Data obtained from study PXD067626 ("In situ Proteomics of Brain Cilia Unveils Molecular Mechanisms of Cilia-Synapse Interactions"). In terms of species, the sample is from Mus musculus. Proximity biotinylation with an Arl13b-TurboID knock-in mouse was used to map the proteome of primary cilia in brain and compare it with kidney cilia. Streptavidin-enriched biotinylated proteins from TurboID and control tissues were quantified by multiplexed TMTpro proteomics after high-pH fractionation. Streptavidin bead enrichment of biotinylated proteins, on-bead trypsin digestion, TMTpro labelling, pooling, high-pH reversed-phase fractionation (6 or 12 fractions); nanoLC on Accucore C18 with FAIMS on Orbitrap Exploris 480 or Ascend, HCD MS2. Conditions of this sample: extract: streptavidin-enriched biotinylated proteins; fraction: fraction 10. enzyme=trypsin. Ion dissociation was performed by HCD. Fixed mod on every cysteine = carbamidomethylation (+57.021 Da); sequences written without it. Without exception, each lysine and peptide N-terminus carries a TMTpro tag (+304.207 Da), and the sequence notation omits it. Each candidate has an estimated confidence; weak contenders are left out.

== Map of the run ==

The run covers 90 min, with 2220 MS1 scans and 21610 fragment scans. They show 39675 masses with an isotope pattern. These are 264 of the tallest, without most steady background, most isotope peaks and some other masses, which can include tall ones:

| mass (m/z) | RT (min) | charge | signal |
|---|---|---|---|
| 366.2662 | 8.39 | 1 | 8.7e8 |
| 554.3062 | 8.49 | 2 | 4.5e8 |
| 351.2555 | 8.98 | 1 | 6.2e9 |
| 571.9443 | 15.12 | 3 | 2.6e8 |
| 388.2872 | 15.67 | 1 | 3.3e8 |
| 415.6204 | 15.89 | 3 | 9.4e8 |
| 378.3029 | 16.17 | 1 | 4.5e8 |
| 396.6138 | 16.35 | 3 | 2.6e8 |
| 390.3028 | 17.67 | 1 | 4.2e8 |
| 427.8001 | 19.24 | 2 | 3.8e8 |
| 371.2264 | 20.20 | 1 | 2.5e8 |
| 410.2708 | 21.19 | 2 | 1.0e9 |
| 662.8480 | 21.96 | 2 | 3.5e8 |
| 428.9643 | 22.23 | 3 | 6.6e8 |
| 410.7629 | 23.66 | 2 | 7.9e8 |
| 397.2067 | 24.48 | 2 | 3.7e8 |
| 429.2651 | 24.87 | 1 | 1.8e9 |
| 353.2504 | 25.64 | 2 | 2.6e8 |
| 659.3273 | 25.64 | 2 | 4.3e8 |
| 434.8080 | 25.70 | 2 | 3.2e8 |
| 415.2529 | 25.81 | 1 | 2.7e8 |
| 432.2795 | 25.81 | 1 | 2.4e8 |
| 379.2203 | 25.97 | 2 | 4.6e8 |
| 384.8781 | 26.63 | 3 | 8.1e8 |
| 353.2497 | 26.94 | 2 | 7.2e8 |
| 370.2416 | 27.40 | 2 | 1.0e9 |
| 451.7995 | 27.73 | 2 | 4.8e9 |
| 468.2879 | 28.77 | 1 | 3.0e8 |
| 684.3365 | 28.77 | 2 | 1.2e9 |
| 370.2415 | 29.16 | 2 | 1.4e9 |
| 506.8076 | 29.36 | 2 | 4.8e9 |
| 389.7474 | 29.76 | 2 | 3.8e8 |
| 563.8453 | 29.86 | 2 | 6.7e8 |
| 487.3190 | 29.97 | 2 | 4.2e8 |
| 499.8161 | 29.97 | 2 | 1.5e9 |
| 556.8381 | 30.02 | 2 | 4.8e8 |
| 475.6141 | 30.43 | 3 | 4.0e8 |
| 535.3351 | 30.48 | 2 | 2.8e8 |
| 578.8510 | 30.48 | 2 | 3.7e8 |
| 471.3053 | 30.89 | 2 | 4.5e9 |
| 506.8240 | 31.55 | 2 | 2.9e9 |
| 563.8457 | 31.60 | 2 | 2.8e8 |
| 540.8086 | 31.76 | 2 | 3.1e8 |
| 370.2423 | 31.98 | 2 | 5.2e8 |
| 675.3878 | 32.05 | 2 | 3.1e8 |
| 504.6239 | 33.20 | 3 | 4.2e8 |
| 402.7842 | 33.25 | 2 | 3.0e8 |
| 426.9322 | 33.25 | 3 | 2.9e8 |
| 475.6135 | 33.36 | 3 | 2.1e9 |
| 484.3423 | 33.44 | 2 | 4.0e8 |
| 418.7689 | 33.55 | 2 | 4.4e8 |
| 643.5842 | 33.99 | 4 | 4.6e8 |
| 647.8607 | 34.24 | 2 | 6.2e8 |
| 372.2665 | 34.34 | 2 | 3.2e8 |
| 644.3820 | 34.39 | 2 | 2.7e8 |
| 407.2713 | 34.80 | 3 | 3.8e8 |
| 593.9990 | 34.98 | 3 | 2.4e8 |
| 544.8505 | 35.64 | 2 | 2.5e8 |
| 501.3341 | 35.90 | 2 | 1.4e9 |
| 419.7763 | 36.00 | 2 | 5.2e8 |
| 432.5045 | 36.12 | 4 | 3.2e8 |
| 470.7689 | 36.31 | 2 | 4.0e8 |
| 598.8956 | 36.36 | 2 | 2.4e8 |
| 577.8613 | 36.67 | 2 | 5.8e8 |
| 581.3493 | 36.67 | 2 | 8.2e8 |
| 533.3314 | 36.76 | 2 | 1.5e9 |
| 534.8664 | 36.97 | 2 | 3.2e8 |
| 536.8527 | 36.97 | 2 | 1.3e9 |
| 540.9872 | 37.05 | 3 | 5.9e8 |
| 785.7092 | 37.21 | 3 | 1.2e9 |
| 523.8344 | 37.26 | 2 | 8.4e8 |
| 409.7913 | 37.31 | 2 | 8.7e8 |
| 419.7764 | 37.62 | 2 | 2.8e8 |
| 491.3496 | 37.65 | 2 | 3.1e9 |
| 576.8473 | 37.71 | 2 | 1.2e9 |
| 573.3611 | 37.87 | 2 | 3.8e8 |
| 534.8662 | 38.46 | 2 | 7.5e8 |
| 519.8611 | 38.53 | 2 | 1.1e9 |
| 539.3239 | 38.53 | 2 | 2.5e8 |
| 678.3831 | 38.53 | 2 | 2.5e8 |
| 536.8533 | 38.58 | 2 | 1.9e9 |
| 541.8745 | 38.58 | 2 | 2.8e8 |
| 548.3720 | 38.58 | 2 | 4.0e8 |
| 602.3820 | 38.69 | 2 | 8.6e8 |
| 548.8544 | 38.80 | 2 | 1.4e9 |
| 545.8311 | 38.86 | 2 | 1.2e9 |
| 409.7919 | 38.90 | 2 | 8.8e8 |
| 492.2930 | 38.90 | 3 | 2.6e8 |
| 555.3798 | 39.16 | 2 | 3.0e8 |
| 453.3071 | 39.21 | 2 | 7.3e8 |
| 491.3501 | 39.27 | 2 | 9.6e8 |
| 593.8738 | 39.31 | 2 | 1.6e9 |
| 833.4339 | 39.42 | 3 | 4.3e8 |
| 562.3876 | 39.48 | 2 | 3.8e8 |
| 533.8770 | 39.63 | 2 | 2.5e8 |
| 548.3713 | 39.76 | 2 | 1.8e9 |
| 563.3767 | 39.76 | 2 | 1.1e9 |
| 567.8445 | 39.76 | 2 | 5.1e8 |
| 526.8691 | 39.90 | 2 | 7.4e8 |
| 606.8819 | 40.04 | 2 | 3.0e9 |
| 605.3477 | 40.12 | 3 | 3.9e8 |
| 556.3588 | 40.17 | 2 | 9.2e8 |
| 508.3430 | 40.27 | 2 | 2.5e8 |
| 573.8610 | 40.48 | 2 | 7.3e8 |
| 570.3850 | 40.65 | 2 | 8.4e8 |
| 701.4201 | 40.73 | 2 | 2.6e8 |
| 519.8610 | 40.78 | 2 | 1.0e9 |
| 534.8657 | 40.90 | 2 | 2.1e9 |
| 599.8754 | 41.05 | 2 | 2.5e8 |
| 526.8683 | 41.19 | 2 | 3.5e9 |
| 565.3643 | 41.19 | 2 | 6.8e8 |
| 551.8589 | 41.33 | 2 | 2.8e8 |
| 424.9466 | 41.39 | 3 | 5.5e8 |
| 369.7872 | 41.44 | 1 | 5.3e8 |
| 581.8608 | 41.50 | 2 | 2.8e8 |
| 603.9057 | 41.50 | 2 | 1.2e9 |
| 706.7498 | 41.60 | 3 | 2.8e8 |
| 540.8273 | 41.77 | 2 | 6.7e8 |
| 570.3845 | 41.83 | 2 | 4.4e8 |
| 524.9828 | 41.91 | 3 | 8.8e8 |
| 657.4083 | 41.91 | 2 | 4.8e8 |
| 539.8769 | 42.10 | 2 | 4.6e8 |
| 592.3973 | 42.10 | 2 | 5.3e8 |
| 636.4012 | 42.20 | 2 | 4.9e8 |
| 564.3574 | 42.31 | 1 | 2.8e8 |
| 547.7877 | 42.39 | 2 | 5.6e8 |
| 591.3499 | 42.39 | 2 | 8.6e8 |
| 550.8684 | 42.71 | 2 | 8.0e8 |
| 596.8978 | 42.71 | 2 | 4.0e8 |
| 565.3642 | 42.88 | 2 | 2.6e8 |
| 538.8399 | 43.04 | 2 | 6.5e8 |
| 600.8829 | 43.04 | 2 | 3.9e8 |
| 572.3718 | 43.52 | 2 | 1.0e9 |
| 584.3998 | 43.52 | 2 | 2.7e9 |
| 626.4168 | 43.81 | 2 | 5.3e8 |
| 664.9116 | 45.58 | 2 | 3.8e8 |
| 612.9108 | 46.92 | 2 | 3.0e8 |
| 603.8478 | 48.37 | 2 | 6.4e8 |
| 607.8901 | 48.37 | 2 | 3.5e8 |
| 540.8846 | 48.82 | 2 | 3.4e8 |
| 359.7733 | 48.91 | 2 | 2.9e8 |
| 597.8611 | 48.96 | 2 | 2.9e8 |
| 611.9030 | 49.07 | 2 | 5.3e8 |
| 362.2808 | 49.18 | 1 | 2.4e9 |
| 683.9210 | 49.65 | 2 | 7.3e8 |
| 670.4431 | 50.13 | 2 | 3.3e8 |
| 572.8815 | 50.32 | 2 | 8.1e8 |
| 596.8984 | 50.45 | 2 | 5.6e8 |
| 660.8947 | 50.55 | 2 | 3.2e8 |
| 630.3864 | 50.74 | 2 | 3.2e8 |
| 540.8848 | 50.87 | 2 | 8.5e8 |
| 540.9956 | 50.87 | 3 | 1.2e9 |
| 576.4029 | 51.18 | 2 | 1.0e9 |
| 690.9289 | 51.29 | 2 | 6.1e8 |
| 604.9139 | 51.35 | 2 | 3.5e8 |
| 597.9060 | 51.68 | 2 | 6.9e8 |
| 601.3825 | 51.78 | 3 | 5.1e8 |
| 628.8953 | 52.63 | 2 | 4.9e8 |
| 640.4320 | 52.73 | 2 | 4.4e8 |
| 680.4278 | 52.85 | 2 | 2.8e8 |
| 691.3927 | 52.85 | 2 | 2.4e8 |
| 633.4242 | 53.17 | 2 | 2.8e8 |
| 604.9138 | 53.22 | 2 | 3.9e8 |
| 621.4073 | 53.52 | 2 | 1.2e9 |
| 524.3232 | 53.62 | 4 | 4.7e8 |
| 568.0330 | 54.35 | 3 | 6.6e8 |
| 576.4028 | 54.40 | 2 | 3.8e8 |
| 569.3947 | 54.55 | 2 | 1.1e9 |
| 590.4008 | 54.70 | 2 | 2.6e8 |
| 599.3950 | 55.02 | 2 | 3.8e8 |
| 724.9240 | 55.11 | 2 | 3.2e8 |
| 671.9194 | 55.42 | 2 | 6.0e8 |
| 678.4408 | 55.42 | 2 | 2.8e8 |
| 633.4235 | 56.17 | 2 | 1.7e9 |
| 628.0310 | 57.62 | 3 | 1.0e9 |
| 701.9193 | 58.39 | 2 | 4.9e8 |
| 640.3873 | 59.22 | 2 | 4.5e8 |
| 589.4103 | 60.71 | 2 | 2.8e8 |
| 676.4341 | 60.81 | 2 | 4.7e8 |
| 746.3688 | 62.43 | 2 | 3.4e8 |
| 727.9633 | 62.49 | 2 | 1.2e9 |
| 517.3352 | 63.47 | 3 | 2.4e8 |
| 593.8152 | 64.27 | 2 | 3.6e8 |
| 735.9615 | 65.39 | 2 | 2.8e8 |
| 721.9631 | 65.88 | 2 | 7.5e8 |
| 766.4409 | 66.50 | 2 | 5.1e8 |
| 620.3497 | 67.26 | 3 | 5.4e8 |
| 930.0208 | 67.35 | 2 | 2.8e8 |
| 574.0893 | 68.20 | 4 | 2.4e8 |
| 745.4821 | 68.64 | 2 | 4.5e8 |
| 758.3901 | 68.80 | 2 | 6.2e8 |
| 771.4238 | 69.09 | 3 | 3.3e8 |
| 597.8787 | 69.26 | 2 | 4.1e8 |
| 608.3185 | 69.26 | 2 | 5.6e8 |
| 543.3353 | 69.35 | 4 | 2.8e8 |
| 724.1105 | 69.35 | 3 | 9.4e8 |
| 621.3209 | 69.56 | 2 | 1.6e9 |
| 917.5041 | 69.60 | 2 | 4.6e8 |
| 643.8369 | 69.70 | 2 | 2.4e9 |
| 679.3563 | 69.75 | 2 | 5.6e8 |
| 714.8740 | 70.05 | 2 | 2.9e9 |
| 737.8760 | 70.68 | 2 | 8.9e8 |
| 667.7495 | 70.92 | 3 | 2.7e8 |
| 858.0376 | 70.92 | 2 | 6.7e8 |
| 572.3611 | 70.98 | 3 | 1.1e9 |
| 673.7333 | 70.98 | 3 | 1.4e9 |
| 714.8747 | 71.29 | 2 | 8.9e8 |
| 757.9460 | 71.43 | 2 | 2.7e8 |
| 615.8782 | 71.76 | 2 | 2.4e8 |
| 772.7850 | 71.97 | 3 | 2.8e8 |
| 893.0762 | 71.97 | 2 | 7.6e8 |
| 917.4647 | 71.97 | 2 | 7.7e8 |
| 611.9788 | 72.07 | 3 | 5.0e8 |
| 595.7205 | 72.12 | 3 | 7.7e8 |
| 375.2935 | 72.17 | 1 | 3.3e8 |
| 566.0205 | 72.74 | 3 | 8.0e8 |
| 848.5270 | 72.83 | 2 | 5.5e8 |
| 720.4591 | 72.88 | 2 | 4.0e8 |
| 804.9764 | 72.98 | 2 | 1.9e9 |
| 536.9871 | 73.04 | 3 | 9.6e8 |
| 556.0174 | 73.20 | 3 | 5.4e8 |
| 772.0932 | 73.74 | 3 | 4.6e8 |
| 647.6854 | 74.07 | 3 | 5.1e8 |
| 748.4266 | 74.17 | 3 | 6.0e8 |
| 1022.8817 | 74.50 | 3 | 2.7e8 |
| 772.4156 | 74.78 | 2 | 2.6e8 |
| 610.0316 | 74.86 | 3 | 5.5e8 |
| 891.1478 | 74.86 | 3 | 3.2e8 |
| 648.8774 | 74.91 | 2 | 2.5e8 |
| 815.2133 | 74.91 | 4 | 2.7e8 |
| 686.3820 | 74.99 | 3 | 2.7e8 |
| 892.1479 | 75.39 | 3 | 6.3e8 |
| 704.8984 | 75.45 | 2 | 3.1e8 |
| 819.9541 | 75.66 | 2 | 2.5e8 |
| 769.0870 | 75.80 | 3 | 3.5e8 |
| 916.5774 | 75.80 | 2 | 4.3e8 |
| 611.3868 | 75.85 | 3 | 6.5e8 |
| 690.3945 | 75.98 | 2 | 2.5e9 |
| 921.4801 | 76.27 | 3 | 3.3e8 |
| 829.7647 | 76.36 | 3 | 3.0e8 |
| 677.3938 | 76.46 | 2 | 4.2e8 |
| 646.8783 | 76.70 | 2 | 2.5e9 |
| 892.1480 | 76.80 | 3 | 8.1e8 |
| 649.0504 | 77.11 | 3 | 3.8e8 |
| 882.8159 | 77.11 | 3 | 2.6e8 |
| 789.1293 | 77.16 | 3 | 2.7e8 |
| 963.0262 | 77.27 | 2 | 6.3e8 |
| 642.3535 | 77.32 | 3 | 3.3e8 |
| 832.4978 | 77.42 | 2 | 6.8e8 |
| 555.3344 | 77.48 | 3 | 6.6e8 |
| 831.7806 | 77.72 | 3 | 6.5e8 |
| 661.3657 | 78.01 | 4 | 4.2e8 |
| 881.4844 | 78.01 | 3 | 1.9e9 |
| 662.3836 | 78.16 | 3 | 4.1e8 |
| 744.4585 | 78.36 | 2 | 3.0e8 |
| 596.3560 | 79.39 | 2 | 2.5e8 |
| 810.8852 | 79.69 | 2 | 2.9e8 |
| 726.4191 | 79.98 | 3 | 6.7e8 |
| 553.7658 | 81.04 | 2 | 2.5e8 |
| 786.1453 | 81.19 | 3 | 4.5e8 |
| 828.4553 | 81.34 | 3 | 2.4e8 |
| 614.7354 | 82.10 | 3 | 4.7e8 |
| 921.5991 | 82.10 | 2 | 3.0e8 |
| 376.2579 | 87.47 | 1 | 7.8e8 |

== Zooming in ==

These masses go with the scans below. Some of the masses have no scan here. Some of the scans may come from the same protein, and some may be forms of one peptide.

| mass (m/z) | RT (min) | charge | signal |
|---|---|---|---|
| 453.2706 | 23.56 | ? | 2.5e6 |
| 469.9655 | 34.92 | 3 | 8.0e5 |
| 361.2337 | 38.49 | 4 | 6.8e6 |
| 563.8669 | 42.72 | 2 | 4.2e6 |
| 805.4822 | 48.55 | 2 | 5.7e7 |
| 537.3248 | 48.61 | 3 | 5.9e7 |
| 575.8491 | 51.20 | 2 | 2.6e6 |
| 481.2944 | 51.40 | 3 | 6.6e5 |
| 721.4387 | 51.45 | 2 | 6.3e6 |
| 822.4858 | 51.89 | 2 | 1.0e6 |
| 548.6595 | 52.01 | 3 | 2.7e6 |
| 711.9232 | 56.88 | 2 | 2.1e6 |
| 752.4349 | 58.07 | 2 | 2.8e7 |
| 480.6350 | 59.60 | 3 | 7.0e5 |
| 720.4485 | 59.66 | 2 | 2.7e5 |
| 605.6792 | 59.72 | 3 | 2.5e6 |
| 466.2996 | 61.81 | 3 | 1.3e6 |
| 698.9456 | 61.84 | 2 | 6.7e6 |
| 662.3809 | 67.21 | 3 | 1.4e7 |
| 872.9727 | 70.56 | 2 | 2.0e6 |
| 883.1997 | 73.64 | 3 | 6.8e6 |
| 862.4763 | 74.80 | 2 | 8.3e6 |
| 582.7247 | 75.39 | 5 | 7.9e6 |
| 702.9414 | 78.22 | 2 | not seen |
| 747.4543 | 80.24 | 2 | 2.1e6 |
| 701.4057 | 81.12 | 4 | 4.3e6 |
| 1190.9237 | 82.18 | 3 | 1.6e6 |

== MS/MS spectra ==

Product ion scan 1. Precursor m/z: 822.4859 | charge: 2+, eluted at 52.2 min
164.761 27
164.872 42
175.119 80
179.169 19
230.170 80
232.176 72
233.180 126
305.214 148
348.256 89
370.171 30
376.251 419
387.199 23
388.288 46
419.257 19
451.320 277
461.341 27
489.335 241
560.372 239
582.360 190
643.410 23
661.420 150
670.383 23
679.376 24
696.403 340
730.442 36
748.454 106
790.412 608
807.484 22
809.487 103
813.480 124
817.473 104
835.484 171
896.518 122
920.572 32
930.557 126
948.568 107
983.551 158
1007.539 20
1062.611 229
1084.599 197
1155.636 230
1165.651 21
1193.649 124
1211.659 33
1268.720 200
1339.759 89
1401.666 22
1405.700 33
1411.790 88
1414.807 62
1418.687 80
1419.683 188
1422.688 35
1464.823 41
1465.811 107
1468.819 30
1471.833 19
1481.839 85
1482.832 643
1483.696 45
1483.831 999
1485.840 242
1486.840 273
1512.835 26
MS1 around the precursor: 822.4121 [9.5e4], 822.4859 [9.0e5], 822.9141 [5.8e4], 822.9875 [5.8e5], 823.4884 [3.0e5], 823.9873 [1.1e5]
Marked peaks: 305.214 whole tag | 348.256 a1+ | 376.251 b1+ | 451.320 y1+ | 461.341 a2+ | 489.335 b2+ | 560.372 b3+ | 582.360 y2+ | 643.410 b4-H2O+ | 661.420 b4+ | 679.376 y3-NH3+ | 696.403 y3+ | 730.442 b5-H2O+ | 748.454 b5+ | 807.484 a6+ | 809.487 y4+ | 813.480 precursor-H2O++ | 817.473 b6-H2O+ | 835.484 b6+ | 896.518 y5+ | 920.572 a7+ | 930.557 b7-H2O+ | 948.568 b7+ | 983.551 y6+ | 1062.611 b8+ | 1084.599 y7+ | 1155.636 y8+ | 1165.651 a9+ | 1193.649 b9+ | 1268.720 y9+
Candidate: ALATSSINMK
Estimated probability: 99%

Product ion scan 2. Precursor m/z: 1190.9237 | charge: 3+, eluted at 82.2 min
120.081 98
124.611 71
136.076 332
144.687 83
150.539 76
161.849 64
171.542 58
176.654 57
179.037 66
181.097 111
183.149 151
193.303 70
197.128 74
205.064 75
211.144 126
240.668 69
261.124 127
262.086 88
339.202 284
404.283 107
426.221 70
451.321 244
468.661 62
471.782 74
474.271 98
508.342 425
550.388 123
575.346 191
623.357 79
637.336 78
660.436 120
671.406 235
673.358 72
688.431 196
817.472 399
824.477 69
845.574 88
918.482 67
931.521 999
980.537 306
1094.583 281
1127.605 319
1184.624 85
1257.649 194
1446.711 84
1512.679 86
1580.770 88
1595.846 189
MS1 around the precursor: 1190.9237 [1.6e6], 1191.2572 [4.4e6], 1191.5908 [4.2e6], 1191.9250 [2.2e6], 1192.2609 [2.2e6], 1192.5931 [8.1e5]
Marked peaks: 120.081 imm F | 136.076 imm Y | 183.149 internal-PL-CO | 205.064 internal-GM[+15.9949] | 211.144 internal-PL | 261.124 internal-YP | 262.086 internal-GM[+15.9949]G | 339.202 internal-PLQ | 404.283 b1+ | 451.321 y1+ | 508.342 y2+ | 575.346 b3+ | 660.436 a4+ | 671.406 y3+ | 688.431 b4+ | 817.472 b5+ | 931.521 y5+ | 980.537 b6+ | 1094.583 y6+ | 1127.605 b7+ | 1184.624 b8+ | 1257.649 y7+ | 1595.846 y10+
Candidate: VGNIEYFGM[+15.9949]GGYYGFPLQYYPYYGK
Estimated probability: 95%

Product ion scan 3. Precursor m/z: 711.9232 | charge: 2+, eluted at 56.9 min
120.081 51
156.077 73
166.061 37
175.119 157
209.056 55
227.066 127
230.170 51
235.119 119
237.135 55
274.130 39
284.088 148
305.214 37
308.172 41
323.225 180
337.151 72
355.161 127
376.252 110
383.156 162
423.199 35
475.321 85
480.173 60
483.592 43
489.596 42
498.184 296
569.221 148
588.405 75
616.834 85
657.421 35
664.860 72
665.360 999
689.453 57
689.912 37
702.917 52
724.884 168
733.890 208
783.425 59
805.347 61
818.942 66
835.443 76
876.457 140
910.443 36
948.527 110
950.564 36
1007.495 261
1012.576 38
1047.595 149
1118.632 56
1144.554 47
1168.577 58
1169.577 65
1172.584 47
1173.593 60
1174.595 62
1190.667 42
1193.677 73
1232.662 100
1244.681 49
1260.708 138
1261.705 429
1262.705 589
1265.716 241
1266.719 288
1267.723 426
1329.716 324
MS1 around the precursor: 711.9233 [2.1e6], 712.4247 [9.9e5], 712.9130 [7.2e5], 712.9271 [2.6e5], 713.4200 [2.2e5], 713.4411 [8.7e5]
Marked peaks: 120.081 imm F | 175.119 y1+ | 305.214 whole tag | 376.252 b1+ | 475.321 b2+ | 588.405 b3+ | 689.453 b4+ | 702.917 precursor-H2O++ | 835.443 y7+ | 948.527 y8+ | 950.564 b6+ | 1047.595 y9+
Candidate: AVITFNQGLR
Estimated probability: 90%

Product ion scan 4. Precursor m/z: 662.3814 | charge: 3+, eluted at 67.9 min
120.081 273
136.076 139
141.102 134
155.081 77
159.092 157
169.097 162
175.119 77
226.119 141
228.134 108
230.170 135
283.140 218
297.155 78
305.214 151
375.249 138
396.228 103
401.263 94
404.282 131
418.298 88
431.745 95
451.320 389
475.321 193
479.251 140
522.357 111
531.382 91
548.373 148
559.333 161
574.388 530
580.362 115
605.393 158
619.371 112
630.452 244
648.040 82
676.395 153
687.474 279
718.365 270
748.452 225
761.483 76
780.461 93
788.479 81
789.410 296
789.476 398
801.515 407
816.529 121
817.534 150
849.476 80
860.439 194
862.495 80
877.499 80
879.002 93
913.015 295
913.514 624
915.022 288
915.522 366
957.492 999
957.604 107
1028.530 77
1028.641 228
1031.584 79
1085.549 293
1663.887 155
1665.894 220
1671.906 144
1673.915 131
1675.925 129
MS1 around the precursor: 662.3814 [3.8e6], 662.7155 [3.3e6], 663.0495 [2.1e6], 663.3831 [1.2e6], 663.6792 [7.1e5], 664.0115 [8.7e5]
Marked peaks: 175.119 y1+ | 226.119 internal-GAP | 228.134 internal-VGA | 297.155 internal-GAPA | 305.214 whole tag | 404.282 b1+ | 475.321 b2+ | 479.251 y10++ | 574.388 b3+ | 687.474 b4+ | 718.365 y7+ | 789.410 y8+ | 801.515 b5+ | 860.439 y9+ | 957.492 y10+ | 957.604 b7+ | 1028.530 y11+ | 1028.641 b8+ | 1085.549 y12+
Candidate: VAVINVGAPAAGMNAAVR
Estimated probability: 99%

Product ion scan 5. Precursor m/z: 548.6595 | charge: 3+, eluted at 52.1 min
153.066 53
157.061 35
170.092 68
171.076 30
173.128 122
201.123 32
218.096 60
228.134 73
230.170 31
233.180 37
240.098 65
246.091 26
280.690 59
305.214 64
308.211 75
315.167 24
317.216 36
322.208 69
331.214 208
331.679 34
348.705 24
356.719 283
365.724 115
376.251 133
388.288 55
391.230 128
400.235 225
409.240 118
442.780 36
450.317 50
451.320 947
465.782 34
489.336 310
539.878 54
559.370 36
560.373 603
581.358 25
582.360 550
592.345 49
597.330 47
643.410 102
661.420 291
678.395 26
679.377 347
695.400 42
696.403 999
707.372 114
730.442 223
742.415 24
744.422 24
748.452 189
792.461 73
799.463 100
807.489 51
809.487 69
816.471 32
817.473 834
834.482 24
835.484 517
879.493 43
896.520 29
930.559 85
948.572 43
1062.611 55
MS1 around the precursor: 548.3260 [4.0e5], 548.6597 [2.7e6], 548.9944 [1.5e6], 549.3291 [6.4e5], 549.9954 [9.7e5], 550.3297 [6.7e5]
Same neutral mass as scan 1, in a different charge state and at about the same time. Shared peaks include that scan's b6+, b7+, b8+, y1+, y2+, y3+, y4+ and y5+.
Marked peaks: 173.128 internal-SI-CO | 201.123 internal-SI | 218.096 internal-NM-CO | 228.134 internal-IN | 246.091 internal-NM | 305.214 whole tag | 315.167 internal-SIN | 348.705 y3++ | 376.251 b1+ | 451.320 y1+ | 489.336 b2+ | 560.373 b3+ | 582.360 y2+ | 643.410 b4-H2O+ | 661.420 b4+ | 678.395 y3-H2O+ | 679.377 y3-NH3+ | 696.403 y3+ | 730.442 b5-H2O+ | 748.452 b5+ | 792.461 y4-NH3+ | 807.489 a6+ | 809.487 y4+ | 817.473 b6-H2O+ | 835.484 b6+ | 879.493 y5-NH3+ | 896.520 y5+ | 930.559 b7-H2O+ | 948.572 b7+ | 1062.611 b8+
Candidate: ALATSSINMK
Estimated probability: 99%

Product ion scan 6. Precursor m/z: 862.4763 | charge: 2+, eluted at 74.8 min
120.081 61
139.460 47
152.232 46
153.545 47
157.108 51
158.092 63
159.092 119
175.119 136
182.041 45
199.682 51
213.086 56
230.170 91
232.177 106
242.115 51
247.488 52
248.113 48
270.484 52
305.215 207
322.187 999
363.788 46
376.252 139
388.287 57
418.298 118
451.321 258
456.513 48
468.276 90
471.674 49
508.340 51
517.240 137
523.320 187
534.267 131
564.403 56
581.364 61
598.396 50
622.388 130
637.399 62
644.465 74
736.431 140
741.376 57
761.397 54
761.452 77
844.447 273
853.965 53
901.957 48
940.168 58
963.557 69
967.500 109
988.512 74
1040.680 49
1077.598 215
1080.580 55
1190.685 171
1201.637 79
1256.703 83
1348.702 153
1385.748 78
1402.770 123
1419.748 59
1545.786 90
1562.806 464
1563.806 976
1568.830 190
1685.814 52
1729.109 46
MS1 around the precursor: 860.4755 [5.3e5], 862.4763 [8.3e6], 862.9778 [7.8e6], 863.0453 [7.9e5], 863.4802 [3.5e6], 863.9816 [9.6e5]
Marked peaks: 120.081 imm F | 157.108 y1-H2O+ | 158.092 y1-NH3+ | 175.119 y1+ | 213.086 internal-PD | 305.215 whole tag | 322.187 y2+ | 376.252 b1+ | 517.240 y4-NH3+ | 523.320 b2+ | 534.267 y4+ | 622.388 b3+ | 736.431 b4+ | 761.397 y6+ | 853.965 precursor-NH3++ | 963.557 b6+ | 988.512 y8+ | 1077.598 b7+ | 1190.685 b8+ | 1201.637 y10+ | 1348.702 y11+ | 1385.748 b10-NH3+ | 1402.770 b10+
Candidate: AFVNLNNIPDFR
Estimated probability: 99%

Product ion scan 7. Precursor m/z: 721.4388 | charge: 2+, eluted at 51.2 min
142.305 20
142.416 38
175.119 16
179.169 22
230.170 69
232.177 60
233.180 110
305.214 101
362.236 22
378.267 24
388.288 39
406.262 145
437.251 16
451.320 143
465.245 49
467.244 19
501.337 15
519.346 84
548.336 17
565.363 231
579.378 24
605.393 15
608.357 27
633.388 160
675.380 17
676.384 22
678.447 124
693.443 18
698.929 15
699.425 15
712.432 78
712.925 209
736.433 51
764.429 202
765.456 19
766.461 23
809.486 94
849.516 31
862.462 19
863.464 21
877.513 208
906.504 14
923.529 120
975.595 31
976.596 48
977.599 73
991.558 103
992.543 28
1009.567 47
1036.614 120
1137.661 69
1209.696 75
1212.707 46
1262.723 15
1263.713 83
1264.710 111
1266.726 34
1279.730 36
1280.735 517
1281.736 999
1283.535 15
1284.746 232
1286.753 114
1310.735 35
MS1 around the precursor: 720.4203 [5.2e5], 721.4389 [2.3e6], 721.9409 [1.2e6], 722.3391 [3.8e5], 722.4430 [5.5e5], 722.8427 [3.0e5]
Marked peaks: 305.214 whole tag | 378.267 a1+ | 406.262 b1+ | 451.320 y1+ | 501.337 b2-H2O+ | 519.346 b2+ | 548.336 y2-NH3+ | 565.363 y2+ | 605.393 a3+ | 633.388 b3+ | 678.447 y3+ | 712.432 precursor-H2O++ | 712.925 precursor-NH3++ | 736.433 a4+ | 764.429 b4+ | 809.486 y4+ | 849.516 a5+ | 877.513 b5+ | 906.504 y5-NH3+ | 923.529 y5+ | 991.558 b6+ | 1036.614 y6+
Candidate: TLNMINK
Estimated probability: 99%

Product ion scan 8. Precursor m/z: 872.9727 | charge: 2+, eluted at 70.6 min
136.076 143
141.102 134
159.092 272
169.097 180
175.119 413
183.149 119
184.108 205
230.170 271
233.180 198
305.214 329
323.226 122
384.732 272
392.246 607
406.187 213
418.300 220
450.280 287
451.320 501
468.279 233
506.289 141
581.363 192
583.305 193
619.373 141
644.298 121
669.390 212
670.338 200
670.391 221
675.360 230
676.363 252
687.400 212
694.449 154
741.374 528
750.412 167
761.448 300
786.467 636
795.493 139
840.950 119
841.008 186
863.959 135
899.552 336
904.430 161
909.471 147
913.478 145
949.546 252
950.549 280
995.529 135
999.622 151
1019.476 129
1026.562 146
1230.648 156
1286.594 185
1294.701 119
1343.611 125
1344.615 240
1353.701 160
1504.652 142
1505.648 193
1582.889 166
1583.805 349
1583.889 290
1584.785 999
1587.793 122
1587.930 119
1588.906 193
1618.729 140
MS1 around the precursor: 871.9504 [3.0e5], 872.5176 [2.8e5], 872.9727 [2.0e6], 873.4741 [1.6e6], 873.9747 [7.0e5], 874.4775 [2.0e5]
Marked peaks: 136.076 imm Y | 175.119 y1+ | 305.214 whole tag | 392.246 b1+ | 506.289 b2+ | 619.373 b3+ | 750.412 b4+ | 863.959 precursor-H2O++ | 913.478 b5+ | 995.529 y8+ | 1026.562 b6+ | 1353.701 y11+
Candidate: SNIMYIVGQYPR
Estimated probability: 99%

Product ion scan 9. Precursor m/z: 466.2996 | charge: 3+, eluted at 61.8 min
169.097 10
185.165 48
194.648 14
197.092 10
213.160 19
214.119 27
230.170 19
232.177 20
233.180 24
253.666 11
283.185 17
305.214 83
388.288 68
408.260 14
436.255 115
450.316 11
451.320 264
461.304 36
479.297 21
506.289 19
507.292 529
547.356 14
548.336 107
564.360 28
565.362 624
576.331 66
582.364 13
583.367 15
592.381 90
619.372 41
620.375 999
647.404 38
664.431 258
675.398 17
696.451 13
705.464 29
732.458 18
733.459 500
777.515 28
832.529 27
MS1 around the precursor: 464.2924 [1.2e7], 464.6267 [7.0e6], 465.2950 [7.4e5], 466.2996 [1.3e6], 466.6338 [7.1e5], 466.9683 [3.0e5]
Marked peaks: 185.165 internal-IV-CO | 213.160 internal-IV | 214.119 internal-VN | 283.185 y2++ | 305.214 whole tag | 408.260 a1+ | 436.255 b1+ | 451.320 y1+ | 479.297 a2+ | 507.292 b2+ | 547.356 y2-H2O+ | 548.336 y2-NH3+ | 565.362 y2+ | 592.381 a3+ | 620.375 b3+ | 647.404 y3-NH3+ | 664.431 y3+ | 705.464 a4+ | 733.459 b4+ | 777.515 y4+ | 832.529 b5+
Candidate: MAIIVNK
Estimated probability: 99%

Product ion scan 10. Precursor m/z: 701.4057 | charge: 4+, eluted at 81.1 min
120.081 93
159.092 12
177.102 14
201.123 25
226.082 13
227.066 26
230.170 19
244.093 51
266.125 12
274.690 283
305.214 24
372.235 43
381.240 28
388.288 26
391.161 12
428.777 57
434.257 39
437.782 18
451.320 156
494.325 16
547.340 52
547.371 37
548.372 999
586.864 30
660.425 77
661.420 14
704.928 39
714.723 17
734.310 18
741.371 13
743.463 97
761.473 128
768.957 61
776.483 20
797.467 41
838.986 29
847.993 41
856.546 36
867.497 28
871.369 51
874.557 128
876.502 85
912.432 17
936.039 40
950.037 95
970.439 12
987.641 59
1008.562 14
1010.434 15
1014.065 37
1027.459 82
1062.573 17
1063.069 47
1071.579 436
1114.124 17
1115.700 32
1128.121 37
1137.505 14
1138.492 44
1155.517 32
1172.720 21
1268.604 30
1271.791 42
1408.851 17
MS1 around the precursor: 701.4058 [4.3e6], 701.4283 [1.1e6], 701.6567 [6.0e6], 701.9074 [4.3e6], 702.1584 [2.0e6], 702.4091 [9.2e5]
Marked peaks: 120.081 imm F | 244.093 internal-QD | 266.125 internal-HQ | 274.690 y2++ | 305.214 whole tag | 391.161 internal-FQD | 434.257 b1+ | 451.320 y1+ | 547.340 b2+ | 548.372 y2+ | 660.425 b3+ | 704.928 b10++ | 743.463 b4-H2O+ | 761.473 b4+ | 768.957 b11++ | 776.483 y4+ | 797.467 b12++ | 838.986 b13-H2O++ | 847.993 b13++ | 856.546 b5-H2O+ | 867.497 b14-H2O++ | 874.557 b5+ | 876.502 b14++ | 950.037 b15++ | 987.641 b6+ | 1014.065 b16++ | 1062.573 b17-H2O++ | 1063.069 b17-NH3++ | 1071.579 b17++ | 1115.700 b7+ | 1128.121 b18++ | 1172.720 b8+ | 1271.791 b9+ | 1408.851 b10+
Candidate: EILTLLQGVHQGTGFQDIPK
Estimated probability: 99%

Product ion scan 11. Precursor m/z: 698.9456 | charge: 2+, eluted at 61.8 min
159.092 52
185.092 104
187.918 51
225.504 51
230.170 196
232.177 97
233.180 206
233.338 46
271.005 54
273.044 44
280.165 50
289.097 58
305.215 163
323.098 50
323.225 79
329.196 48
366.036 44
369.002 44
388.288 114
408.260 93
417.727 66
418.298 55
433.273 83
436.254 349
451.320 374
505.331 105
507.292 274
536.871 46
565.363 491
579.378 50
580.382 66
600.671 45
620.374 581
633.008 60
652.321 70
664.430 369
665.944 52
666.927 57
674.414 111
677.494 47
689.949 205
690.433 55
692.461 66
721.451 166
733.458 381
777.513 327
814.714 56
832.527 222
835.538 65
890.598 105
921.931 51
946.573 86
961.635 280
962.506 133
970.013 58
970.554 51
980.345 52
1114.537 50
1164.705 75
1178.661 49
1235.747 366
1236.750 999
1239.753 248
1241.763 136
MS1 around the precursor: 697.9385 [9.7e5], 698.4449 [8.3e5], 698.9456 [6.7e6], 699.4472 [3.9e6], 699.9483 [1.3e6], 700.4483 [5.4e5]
Same neutral mass as scan 9, at another charge and at about the same time. The peaks in common include scan 9's b2+, b3+, b4+, b5+, y1+, y2+, y3+ and y4+.
Marked peaks: 305.215 whole tag | 408.260 a1+ | 436.254 b1+ | 451.320 y1+ | 507.292 b2+ | 565.363 y2+ | 620.374 b3+ | 664.430 y3+ | 690.433 precursor-NH3++ | 733.458 b4+ | 777.513 y4+ | 832.527 b5+ | 890.598 y5+ | 946.573 b6+ | 961.635 y6+
Candidate: MAIIVNK
Estimated probability: 99%

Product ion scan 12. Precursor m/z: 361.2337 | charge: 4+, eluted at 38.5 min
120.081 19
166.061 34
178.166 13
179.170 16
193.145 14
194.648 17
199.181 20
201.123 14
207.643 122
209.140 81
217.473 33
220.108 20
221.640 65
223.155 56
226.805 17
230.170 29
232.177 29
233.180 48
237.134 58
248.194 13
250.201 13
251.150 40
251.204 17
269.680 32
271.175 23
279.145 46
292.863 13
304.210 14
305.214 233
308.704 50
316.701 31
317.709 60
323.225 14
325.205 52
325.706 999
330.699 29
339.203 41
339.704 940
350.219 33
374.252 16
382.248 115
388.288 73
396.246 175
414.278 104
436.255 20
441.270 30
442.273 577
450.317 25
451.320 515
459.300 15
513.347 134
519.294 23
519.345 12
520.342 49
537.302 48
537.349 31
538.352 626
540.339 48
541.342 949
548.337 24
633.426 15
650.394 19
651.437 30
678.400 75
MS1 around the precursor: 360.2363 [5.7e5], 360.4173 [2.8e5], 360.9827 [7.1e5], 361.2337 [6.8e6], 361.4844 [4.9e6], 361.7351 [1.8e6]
Marked peaks: 201.123 internal-LS | 209.140 internal-VH-CO | 221.640 b1++ | 223.155 internal-HL-CO | 226.805 b3+++ | 237.134 internal-VH | 251.150 internal-HL | 269.680 y2++ | 271.175 b2++ | 305.214 whole tag | 317.709 y3-NH3++ | 330.699 b3-H2O++ | 339.704 b3++ | 350.219 internal-VHL | 374.252 y4-NH3++ | 396.246 b4++ | 414.278 a1+ | 442.273 b1+ | 451.320 y1+ | 513.347 a2+ | 520.342 y2-H2O+ | 538.352 y2+ | 541.342 b2+ | 633.426 y3-H2O+ | 651.437 y3+ | 678.400 b3+
Candidate: HVHLLSK
Estimated probability: 99%

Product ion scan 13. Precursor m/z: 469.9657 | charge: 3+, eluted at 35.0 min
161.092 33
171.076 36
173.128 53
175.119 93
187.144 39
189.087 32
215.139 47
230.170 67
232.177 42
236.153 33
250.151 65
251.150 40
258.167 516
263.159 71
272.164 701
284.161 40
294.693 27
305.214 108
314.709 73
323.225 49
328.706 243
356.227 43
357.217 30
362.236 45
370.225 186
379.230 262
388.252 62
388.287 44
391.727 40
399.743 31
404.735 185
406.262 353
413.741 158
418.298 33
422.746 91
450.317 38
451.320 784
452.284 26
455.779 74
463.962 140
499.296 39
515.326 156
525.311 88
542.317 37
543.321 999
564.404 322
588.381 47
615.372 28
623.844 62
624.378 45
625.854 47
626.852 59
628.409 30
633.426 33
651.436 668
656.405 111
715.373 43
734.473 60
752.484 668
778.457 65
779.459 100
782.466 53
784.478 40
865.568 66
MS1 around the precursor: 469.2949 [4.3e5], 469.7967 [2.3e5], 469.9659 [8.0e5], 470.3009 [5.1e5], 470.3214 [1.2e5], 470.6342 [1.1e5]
Marked peaks: 161.092 internal-TS-CO | 171.076 internal-TS-H2O | 187.144 internal-LT-CO | 189.087 internal-TS | 215.139 internal-LT | 251.150 internal-HL | 263.159 b2-H2O++ | 272.164 b2++ | 305.214 whole tag | 328.706 b3++ | 370.225 b4-H2O++ | 379.230 b4++ | 406.262 b1+ | 413.741 b5-H2O++ | 422.746 b5++ | 451.320 y1+ | 463.962 precursor-H2O+++ | 515.326 a2+ | 525.311 b2-H2O+ | 543.321 b2+ | 564.404 y2+ | 628.409 a3+ | 633.426 y3-H2O+ | 651.436 y3+ | 656.405 b3+ | 734.473 y4-H2O+ | 752.484 y4+ | 865.568 y5+
Candidate: THLTSLK
Estimated probability: 99%

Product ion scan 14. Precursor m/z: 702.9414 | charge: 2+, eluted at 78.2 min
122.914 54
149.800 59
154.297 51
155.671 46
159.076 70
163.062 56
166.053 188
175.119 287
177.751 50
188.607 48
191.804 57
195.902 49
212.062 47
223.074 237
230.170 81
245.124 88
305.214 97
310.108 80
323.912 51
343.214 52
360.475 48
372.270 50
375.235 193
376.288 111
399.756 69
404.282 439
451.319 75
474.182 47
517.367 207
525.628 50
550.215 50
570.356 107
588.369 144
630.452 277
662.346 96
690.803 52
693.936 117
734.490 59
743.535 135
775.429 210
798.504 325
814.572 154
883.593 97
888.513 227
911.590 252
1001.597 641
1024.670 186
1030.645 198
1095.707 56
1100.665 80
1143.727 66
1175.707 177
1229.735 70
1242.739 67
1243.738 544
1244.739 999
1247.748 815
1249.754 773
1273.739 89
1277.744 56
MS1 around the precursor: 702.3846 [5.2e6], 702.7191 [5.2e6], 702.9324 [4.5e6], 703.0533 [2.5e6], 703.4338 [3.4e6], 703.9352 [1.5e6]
Marked peaks: 175.119 y1+ | 245.124 y2-NH3+ | 305.214 whole tag | 375.235 y3+ | 376.288 a1+ | 404.282 b1+ | 517.367 b2+ | 630.452 b3+ | 662.346 y6+ | 693.936 precursor-H2O++ | 743.535 b4+ | 775.429 y7+ | 814.572 b5+ | 883.593 b6-H2O+ | 888.513 y8+ | 1001.597 y9+ | 1030.645 b7+ | 1143.727 b8+
Candidate: VLILASELSR
Estimated probability: 99%

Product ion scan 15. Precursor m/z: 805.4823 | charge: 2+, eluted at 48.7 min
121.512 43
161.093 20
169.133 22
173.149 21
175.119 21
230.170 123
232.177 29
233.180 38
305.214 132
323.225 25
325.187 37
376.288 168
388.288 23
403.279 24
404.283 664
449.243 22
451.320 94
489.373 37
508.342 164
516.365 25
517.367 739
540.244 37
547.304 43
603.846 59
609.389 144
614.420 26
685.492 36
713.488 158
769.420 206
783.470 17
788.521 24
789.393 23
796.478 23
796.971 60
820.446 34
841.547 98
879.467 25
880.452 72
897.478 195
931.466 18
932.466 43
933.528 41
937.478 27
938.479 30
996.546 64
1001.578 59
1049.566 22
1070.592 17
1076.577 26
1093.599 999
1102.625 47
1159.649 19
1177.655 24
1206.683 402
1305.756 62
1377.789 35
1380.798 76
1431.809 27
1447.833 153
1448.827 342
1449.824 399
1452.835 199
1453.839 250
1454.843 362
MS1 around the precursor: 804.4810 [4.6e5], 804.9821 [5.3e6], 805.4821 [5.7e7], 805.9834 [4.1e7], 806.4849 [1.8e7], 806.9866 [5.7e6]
Marked peaks: 305.214 whole tag | 325.187 internal-PVQ | 376.288 a1+ | 404.283 b1+ | 449.243 y5++ | 451.320 y1+ | 489.373 a2+ | 508.342 y2+ | 517.367 b2+ | 547.304 y7++ | 603.846 y8++ | 609.389 y3+ | 614.420 b3+ | 685.492 a4+ | 713.488 b4+ | 769.420 y4+ | 796.478 precursor-H2O++ | 796.971 precursor-NH3++ | 841.547 b5+ | 879.467 y5-H2O+ | 880.452 y5-NH3+ | 897.478 y5+ | 996.546 y6+ | 1001.578 b6+ | 1076.577 y7-NH3+ | 1093.599 y7+ | 1102.625 b7+ | 1159.649 b8+ | 1206.683 y8+
Candidate: VLPVQCTGK
Estimated probability: 99%

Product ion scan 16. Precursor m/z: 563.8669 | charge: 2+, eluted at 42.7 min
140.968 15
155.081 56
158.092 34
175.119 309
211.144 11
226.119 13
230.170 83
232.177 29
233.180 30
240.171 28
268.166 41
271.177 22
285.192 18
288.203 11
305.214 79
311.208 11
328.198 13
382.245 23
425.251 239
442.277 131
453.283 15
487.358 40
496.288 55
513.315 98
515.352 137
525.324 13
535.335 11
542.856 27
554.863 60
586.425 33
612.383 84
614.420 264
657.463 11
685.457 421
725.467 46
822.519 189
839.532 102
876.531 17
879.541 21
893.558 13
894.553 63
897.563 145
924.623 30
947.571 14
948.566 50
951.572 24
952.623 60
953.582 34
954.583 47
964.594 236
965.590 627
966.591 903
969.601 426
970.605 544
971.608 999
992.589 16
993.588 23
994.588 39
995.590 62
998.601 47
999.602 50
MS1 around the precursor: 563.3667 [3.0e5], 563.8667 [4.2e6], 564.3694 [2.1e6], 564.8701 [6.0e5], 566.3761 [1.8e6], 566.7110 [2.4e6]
Marked peaks: 158.092 y1-NH3+ | 175.119 y1+ | 226.119 internal-APG | 268.166 internal-VAP | 271.177 y2-NH3+ | 288.203 y2+ | 305.214 whole tag | 328.198 y3-NH3+ | 425.251 y4-NH3+ | 442.277 y4+ | 487.358 a2+ | 496.288 y5-NH3+ | 513.315 y5+ | 515.352 b2+ | 554.863 precursor-H2O++ | 586.425 a3+ | 612.383 y6+ | 614.420 b3+ | 657.463 a4+ | 685.457 b4+ | 725.467 y7+ | 839.532 b6+ | 924.623 a7+ | 952.623 b7+
Candidate: PLVAPGIR
Estimated probability: 99%

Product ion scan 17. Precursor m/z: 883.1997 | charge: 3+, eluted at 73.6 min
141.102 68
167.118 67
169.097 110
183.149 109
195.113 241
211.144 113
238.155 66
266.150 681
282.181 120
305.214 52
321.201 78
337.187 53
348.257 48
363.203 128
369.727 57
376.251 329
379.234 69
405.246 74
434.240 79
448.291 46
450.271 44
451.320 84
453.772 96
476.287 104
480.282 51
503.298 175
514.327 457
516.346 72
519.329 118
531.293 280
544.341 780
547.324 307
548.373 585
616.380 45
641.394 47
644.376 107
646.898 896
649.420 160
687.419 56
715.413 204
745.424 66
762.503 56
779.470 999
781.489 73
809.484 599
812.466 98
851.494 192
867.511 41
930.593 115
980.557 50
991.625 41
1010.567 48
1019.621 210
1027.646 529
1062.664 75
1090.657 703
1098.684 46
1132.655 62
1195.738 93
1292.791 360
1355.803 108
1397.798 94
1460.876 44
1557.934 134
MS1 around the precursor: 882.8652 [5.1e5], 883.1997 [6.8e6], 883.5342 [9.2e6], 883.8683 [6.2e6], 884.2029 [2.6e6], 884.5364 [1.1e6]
Marked peaks: 141.102 internal-PA-CO | 167.118 internal-PP-CO | 169.097 internal-PA | 183.149 internal-PL-CO | 195.113 internal-PP | 211.144 internal-PL | 266.150 internal-PAP | 282.181 internal-APL | 305.214 whole tag | 337.187 internal-APPA | 348.257 a1+ | 363.203 internal-PAPP | 376.251 b1+ | 379.234 internal-PAPL | 434.240 internal-PAPPA | 450.271 internal-PAPLA | 451.320 y1+ | 476.287 internal-PPAPL | 480.282 internal-PPALT | 514.327 y7++ | 516.346 a3+ | 531.293 internal-PAPPAP | 544.341 b3+ | 547.324 internal-PPAPLA | 548.373 y2+ | 641.394 b4+ | 646.898 y10++ | 649.420 y3+ | 762.503 y4+ | 779.470 y13++ | 781.489 a6+ | 809.484 b6+ | 930.593 y6+ | 991.625 a8+ | 1019.621 b8+ | 1027.646 y7+ | 1062.664 a9+ | 1090.657 b9+ | 1098.684 y8+ | 1195.738 y9+ | 1292.791 y10+ | 1355.803 b12+ | 1460.876 y12+ | 1557.934 y13+
Candidate: APAPPAPLAPPAPPAPPALTPK
Estimated probability: 99%

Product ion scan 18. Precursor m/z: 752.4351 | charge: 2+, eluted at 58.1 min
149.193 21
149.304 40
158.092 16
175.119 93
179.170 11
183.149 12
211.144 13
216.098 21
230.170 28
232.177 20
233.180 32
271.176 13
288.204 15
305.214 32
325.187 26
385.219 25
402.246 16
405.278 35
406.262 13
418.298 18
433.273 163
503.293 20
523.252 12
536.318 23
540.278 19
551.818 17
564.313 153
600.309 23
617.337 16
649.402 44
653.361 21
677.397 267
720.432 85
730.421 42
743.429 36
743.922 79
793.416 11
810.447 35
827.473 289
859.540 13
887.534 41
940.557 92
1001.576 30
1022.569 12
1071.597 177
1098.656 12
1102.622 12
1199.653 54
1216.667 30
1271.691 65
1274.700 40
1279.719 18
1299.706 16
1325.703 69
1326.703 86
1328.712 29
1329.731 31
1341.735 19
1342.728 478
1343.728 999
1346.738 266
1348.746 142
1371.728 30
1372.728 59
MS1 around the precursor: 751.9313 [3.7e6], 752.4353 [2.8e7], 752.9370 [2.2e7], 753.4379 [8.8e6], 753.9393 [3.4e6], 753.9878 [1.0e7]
Marked peaks: 158.092 y1-NH3+ | 175.119 y1+ | 271.176 y2-NH3+ | 288.204 y2+ | 305.214 whole tag | 325.187 internal-PLN | 385.219 y3-NH3+ | 402.246 y3+ | 405.278 a1+ | 433.273 b1+ | 503.293 y4+ | 536.318 a2+ | 540.278 internal-PLNTN | 564.313 b2+ | 600.309 y5-NH3+ | 617.337 y5+ | 649.402 a3+ | 653.361 internal-PLNTNI | 677.397 b3+ | 730.421 y6+ | 743.429 precursor-H2O++ | 743.922 precursor-NH3++ | 810.447 y7-NH3+ | 827.473 y7+ | 859.540 a5+ | 887.534 b5+ | 940.557 y8+ | 1001.576 b6+ | 1071.597 y9+ | 1102.622 b7+ | 1216.667 b8+
Candidate: QMLPLNTNIR
Estimated probability: 99%

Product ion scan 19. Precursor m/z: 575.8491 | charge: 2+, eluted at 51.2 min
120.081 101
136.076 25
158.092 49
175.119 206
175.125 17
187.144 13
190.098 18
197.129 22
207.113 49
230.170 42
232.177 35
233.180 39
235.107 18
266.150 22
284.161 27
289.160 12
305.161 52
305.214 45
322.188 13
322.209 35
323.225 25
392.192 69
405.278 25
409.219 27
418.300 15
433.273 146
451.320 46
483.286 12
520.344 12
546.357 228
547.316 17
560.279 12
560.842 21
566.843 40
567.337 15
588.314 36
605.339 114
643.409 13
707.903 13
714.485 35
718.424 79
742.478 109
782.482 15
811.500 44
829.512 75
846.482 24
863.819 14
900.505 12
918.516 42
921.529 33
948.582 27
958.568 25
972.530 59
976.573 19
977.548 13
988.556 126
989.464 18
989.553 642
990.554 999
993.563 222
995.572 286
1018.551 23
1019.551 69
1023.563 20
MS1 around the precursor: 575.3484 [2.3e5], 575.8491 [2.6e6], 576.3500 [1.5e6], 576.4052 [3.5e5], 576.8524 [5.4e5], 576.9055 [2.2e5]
Marked peaks: 120.081 imm F | 158.092 y1-NH3+ | 175.119 y1+ | 266.150 internal-PVS-H2O | 284.161 internal-PVS | 305.161 y2-NH3+ | 305.214 whole tag | 322.188 y2+ | 392.192 y3-NH3+ | 405.278 a1+ | 409.219 y3+ | 433.273 b1+ | 546.357 b2+ | 566.843 precursor-H2O++ | 567.337 precursor-NH3++ | 588.314 y5-NH3+ | 605.339 y5+ | 643.409 b3+ | 714.485 a4+ | 718.424 y6+ | 742.478 b4+ | 811.500 b5-H2O+ | 829.512 b5+ | 948.582 a6+ | 958.568 b6-H2O+ | 976.573 b6+
Candidate: QLPVSFR
Estimated probability: 99%

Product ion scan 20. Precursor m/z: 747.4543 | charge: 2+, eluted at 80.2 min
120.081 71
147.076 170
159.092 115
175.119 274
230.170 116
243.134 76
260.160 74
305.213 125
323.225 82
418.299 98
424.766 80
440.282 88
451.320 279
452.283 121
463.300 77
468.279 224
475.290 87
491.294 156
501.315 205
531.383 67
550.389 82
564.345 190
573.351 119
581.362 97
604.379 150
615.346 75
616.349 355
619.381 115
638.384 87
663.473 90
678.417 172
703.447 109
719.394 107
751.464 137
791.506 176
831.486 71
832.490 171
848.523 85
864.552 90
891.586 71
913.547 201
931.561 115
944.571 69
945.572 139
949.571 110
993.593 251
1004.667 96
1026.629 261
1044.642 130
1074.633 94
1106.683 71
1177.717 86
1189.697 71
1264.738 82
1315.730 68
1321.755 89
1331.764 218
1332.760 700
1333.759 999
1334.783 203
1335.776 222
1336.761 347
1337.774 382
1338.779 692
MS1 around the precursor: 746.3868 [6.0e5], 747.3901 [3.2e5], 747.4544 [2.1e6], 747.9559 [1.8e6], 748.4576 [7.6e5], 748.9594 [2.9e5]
Marked peaks: 175.119 y1+ | 305.213 whole tag | 440.282 a1+ | 468.279 b1+ | 501.315 y5+ | 581.362 b2+ | 638.384 b3+ | 751.464 b4+ | 864.552 b5+ | 913.547 y9+ | 993.593 b6+ | 1026.629 y10+ | 1106.683 b7+ | 1177.717 b8+
Candidate: YLGLLELAAAR
Estimated probability: 99%

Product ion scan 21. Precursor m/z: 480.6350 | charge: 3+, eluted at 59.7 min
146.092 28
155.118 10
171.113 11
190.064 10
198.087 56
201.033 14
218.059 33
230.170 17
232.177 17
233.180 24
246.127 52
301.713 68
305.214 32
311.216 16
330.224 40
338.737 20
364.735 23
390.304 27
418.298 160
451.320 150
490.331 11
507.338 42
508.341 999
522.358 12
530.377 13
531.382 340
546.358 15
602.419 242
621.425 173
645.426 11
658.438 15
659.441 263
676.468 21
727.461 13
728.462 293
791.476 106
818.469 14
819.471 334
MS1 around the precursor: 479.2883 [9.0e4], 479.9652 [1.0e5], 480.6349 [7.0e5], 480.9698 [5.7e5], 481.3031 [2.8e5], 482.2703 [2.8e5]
Marked peaks: 171.113 internal-IG | 190.064 internal-GC-CO | 218.059 internal-GC | 305.214 whole tag | 311.216 y3++ | 390.304 a1+ | 418.298 b1+ | 451.320 y1+ | 490.331 y2-H2O+ | 508.341 y2+ | 531.382 b2+ | 602.419 b3+ | 621.425 y3+ | 659.441 b4+ | 791.476 a5+ | 819.471 b5+
Candidate: LIAGCIGK
Estimated probability: 99%

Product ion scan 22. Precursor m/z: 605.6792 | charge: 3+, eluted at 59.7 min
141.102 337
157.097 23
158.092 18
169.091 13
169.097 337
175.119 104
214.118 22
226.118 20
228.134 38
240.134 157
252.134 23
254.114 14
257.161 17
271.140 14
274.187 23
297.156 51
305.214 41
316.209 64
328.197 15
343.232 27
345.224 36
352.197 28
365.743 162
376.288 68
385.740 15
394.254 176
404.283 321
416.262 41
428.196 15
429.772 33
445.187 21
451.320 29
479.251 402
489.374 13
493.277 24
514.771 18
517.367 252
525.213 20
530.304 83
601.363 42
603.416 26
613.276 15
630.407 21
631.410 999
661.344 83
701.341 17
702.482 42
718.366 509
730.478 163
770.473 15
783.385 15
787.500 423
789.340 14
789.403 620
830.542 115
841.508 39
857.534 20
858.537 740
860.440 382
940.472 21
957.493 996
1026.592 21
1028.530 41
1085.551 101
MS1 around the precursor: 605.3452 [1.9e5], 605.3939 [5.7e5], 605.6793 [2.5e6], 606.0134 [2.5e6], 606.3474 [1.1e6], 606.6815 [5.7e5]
Relative to scan 4, this peptide measures about 170.11 Da lighter. Recurring here: scan 4's y1+, y7+, y8+, y9+, y10+, y10++, y11+ and y12+. Shifted by that mass: that scan's b4+ to 517.367 (b2+ here), b5+ to 631.410 (b3+ here), b7+ to 787.500 (b5+ here), b8+ to 858.537 (b6+ here).
Marked peaks: 141.102 internal-AP-CO | 157.097 internal-VG | 158.092 y1-NH3+ | 169.097 internal-AP | 175.119 y1+ | 214.118 internal-NV | 226.118 internal-GAP | 228.134 internal-IN | 240.134 internal-APA | 257.161 y2-NH3+ | 271.140 internal-NVG | 274.187 y2+ | 297.156 internal-GAPA | 305.214 whole tag | 328.197 y3-NH3+ | 345.224 y3+ | 376.288 a1+ | 404.283 b1+ | 416.262 y4+ | 428.196 internal-PAAGM | 479.251 y10++ | 489.374 a2+ | 514.771 y11++ | 517.367 b2+ | 530.304 y5+ | 603.416 a3+ | 631.410 b3+ | 661.344 y6+ | 701.341 y7-NH3+ | 702.482 a4+ | 718.366 y7+ | 730.478 b4+ | 770.473 b5-NH3+ | 787.500 b5+ | 789.403 y8+ | 830.542 a6+ | 841.508 b6-NH3+ | 858.537 b6+ | 860.440 y9+ | 940.472 y10-NH3+ | 957.493 y10+ | 1028.530 y11+ | 1085.551 y12+
Candidate: VINVGAPAAGMNAAVR
Estimated probability: 99%

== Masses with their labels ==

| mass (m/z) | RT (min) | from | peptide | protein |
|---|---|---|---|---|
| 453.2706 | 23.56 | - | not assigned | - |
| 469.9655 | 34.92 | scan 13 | THLTSLK | Tsn |
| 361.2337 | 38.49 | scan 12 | HVHLLSK | Plcd1 |
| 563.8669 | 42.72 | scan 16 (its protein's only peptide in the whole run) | PLVAPGIR | Kcnj10 (rests on one peptide) |
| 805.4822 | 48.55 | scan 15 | VLPVQCTGK | Atp1b1 |
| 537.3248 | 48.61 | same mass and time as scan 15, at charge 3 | VLPVQCTGK | Atp1b1 |
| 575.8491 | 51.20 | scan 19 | QLPVSFR | Snrnp200 |
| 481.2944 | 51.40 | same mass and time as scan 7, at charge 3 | TLNMINK | Xpo1 |
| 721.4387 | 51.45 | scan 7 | TLNMINK | Xpo1 |
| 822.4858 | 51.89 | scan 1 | ALATSSINMK | Ehbp1 |
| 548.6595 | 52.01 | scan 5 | ALATSSINMK | Ehbp1 |
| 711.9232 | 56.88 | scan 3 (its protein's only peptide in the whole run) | AVITFNQGLR | Acss1 (rests on one peptide) |
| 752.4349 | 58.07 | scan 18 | QMLPLNTNIR | Xpo1 |
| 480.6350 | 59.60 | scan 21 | LIAGCIGK | Xpo5 |
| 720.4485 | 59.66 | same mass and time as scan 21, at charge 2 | LIAGCIGK | Xpo5 |
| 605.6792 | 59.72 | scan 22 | VINVGAPAAGMNAAVR | Pfkp |
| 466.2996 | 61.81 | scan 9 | MAIIVNK | Xpo1 |
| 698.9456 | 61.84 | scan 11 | MAIIVNK | Xpo1 |
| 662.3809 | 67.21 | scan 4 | VAVINVGAPAAGMNAAVR | Pfkp |
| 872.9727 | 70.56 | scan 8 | SNIMYIVGQYPR | Xpo1 |
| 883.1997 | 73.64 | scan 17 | APAPPAPLAPPAPPAPPALTPK | Ehbp1 |
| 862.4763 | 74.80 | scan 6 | AFVNLNNIPDFR | Xpo5 |
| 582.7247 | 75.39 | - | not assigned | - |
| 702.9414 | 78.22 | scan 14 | VLILASELSR | Tsn |
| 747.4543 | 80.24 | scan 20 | YLGLLELAAAR | Pfkp |
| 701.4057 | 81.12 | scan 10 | EILTLLQGVHQGTGFQDIPK | Tsn |
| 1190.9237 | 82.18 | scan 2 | VGNIEYFGM[+15.9949]GGYYGFPLQYYPYYGK | Atp1b1 |

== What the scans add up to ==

- Scans 1, 5 and 17: 2 peptides of EH domain-binding protein 1 (Ehbp1, Q69ZW3). These scans cover residues 113-122 and 399-420 of its 1231 residues.
- Scans 2 and 15: 2 peptides of Sodium/potassium-transporting ATPase subunit beta-1 (Atp1b1, P14094). These scans cover residues 209-217 and 225-249 of its 304 residues.
- Scans 4, 20 and 22: 3 peptides of ATP-dependent 6-phosphofructokinase, platelet type (Pfkp, Q9WUA3). These scans cover residues 412-429 and 511-521 of its 784 residues.
- Scans 6 and 21: 2 peptides of Exportin-5 (Xpo5, Q924C1). These scans cover residues 876-887 and 1153-1160 of its 1204 residues.
- Scans 7, 8, 9, 11 and 18: 4 peptides of Exportin-1 (Xpo1, Q6P5F9). These scans cover residues 296-305, 542-553, 804-810 and 830-836 of its 1071 residues.
- Scans 10, 13 and 14: 3 peptides of Translin (Tsn, Q62348). These scans cover residues 37-56, 70-76 and 144-153 of its 228 residues.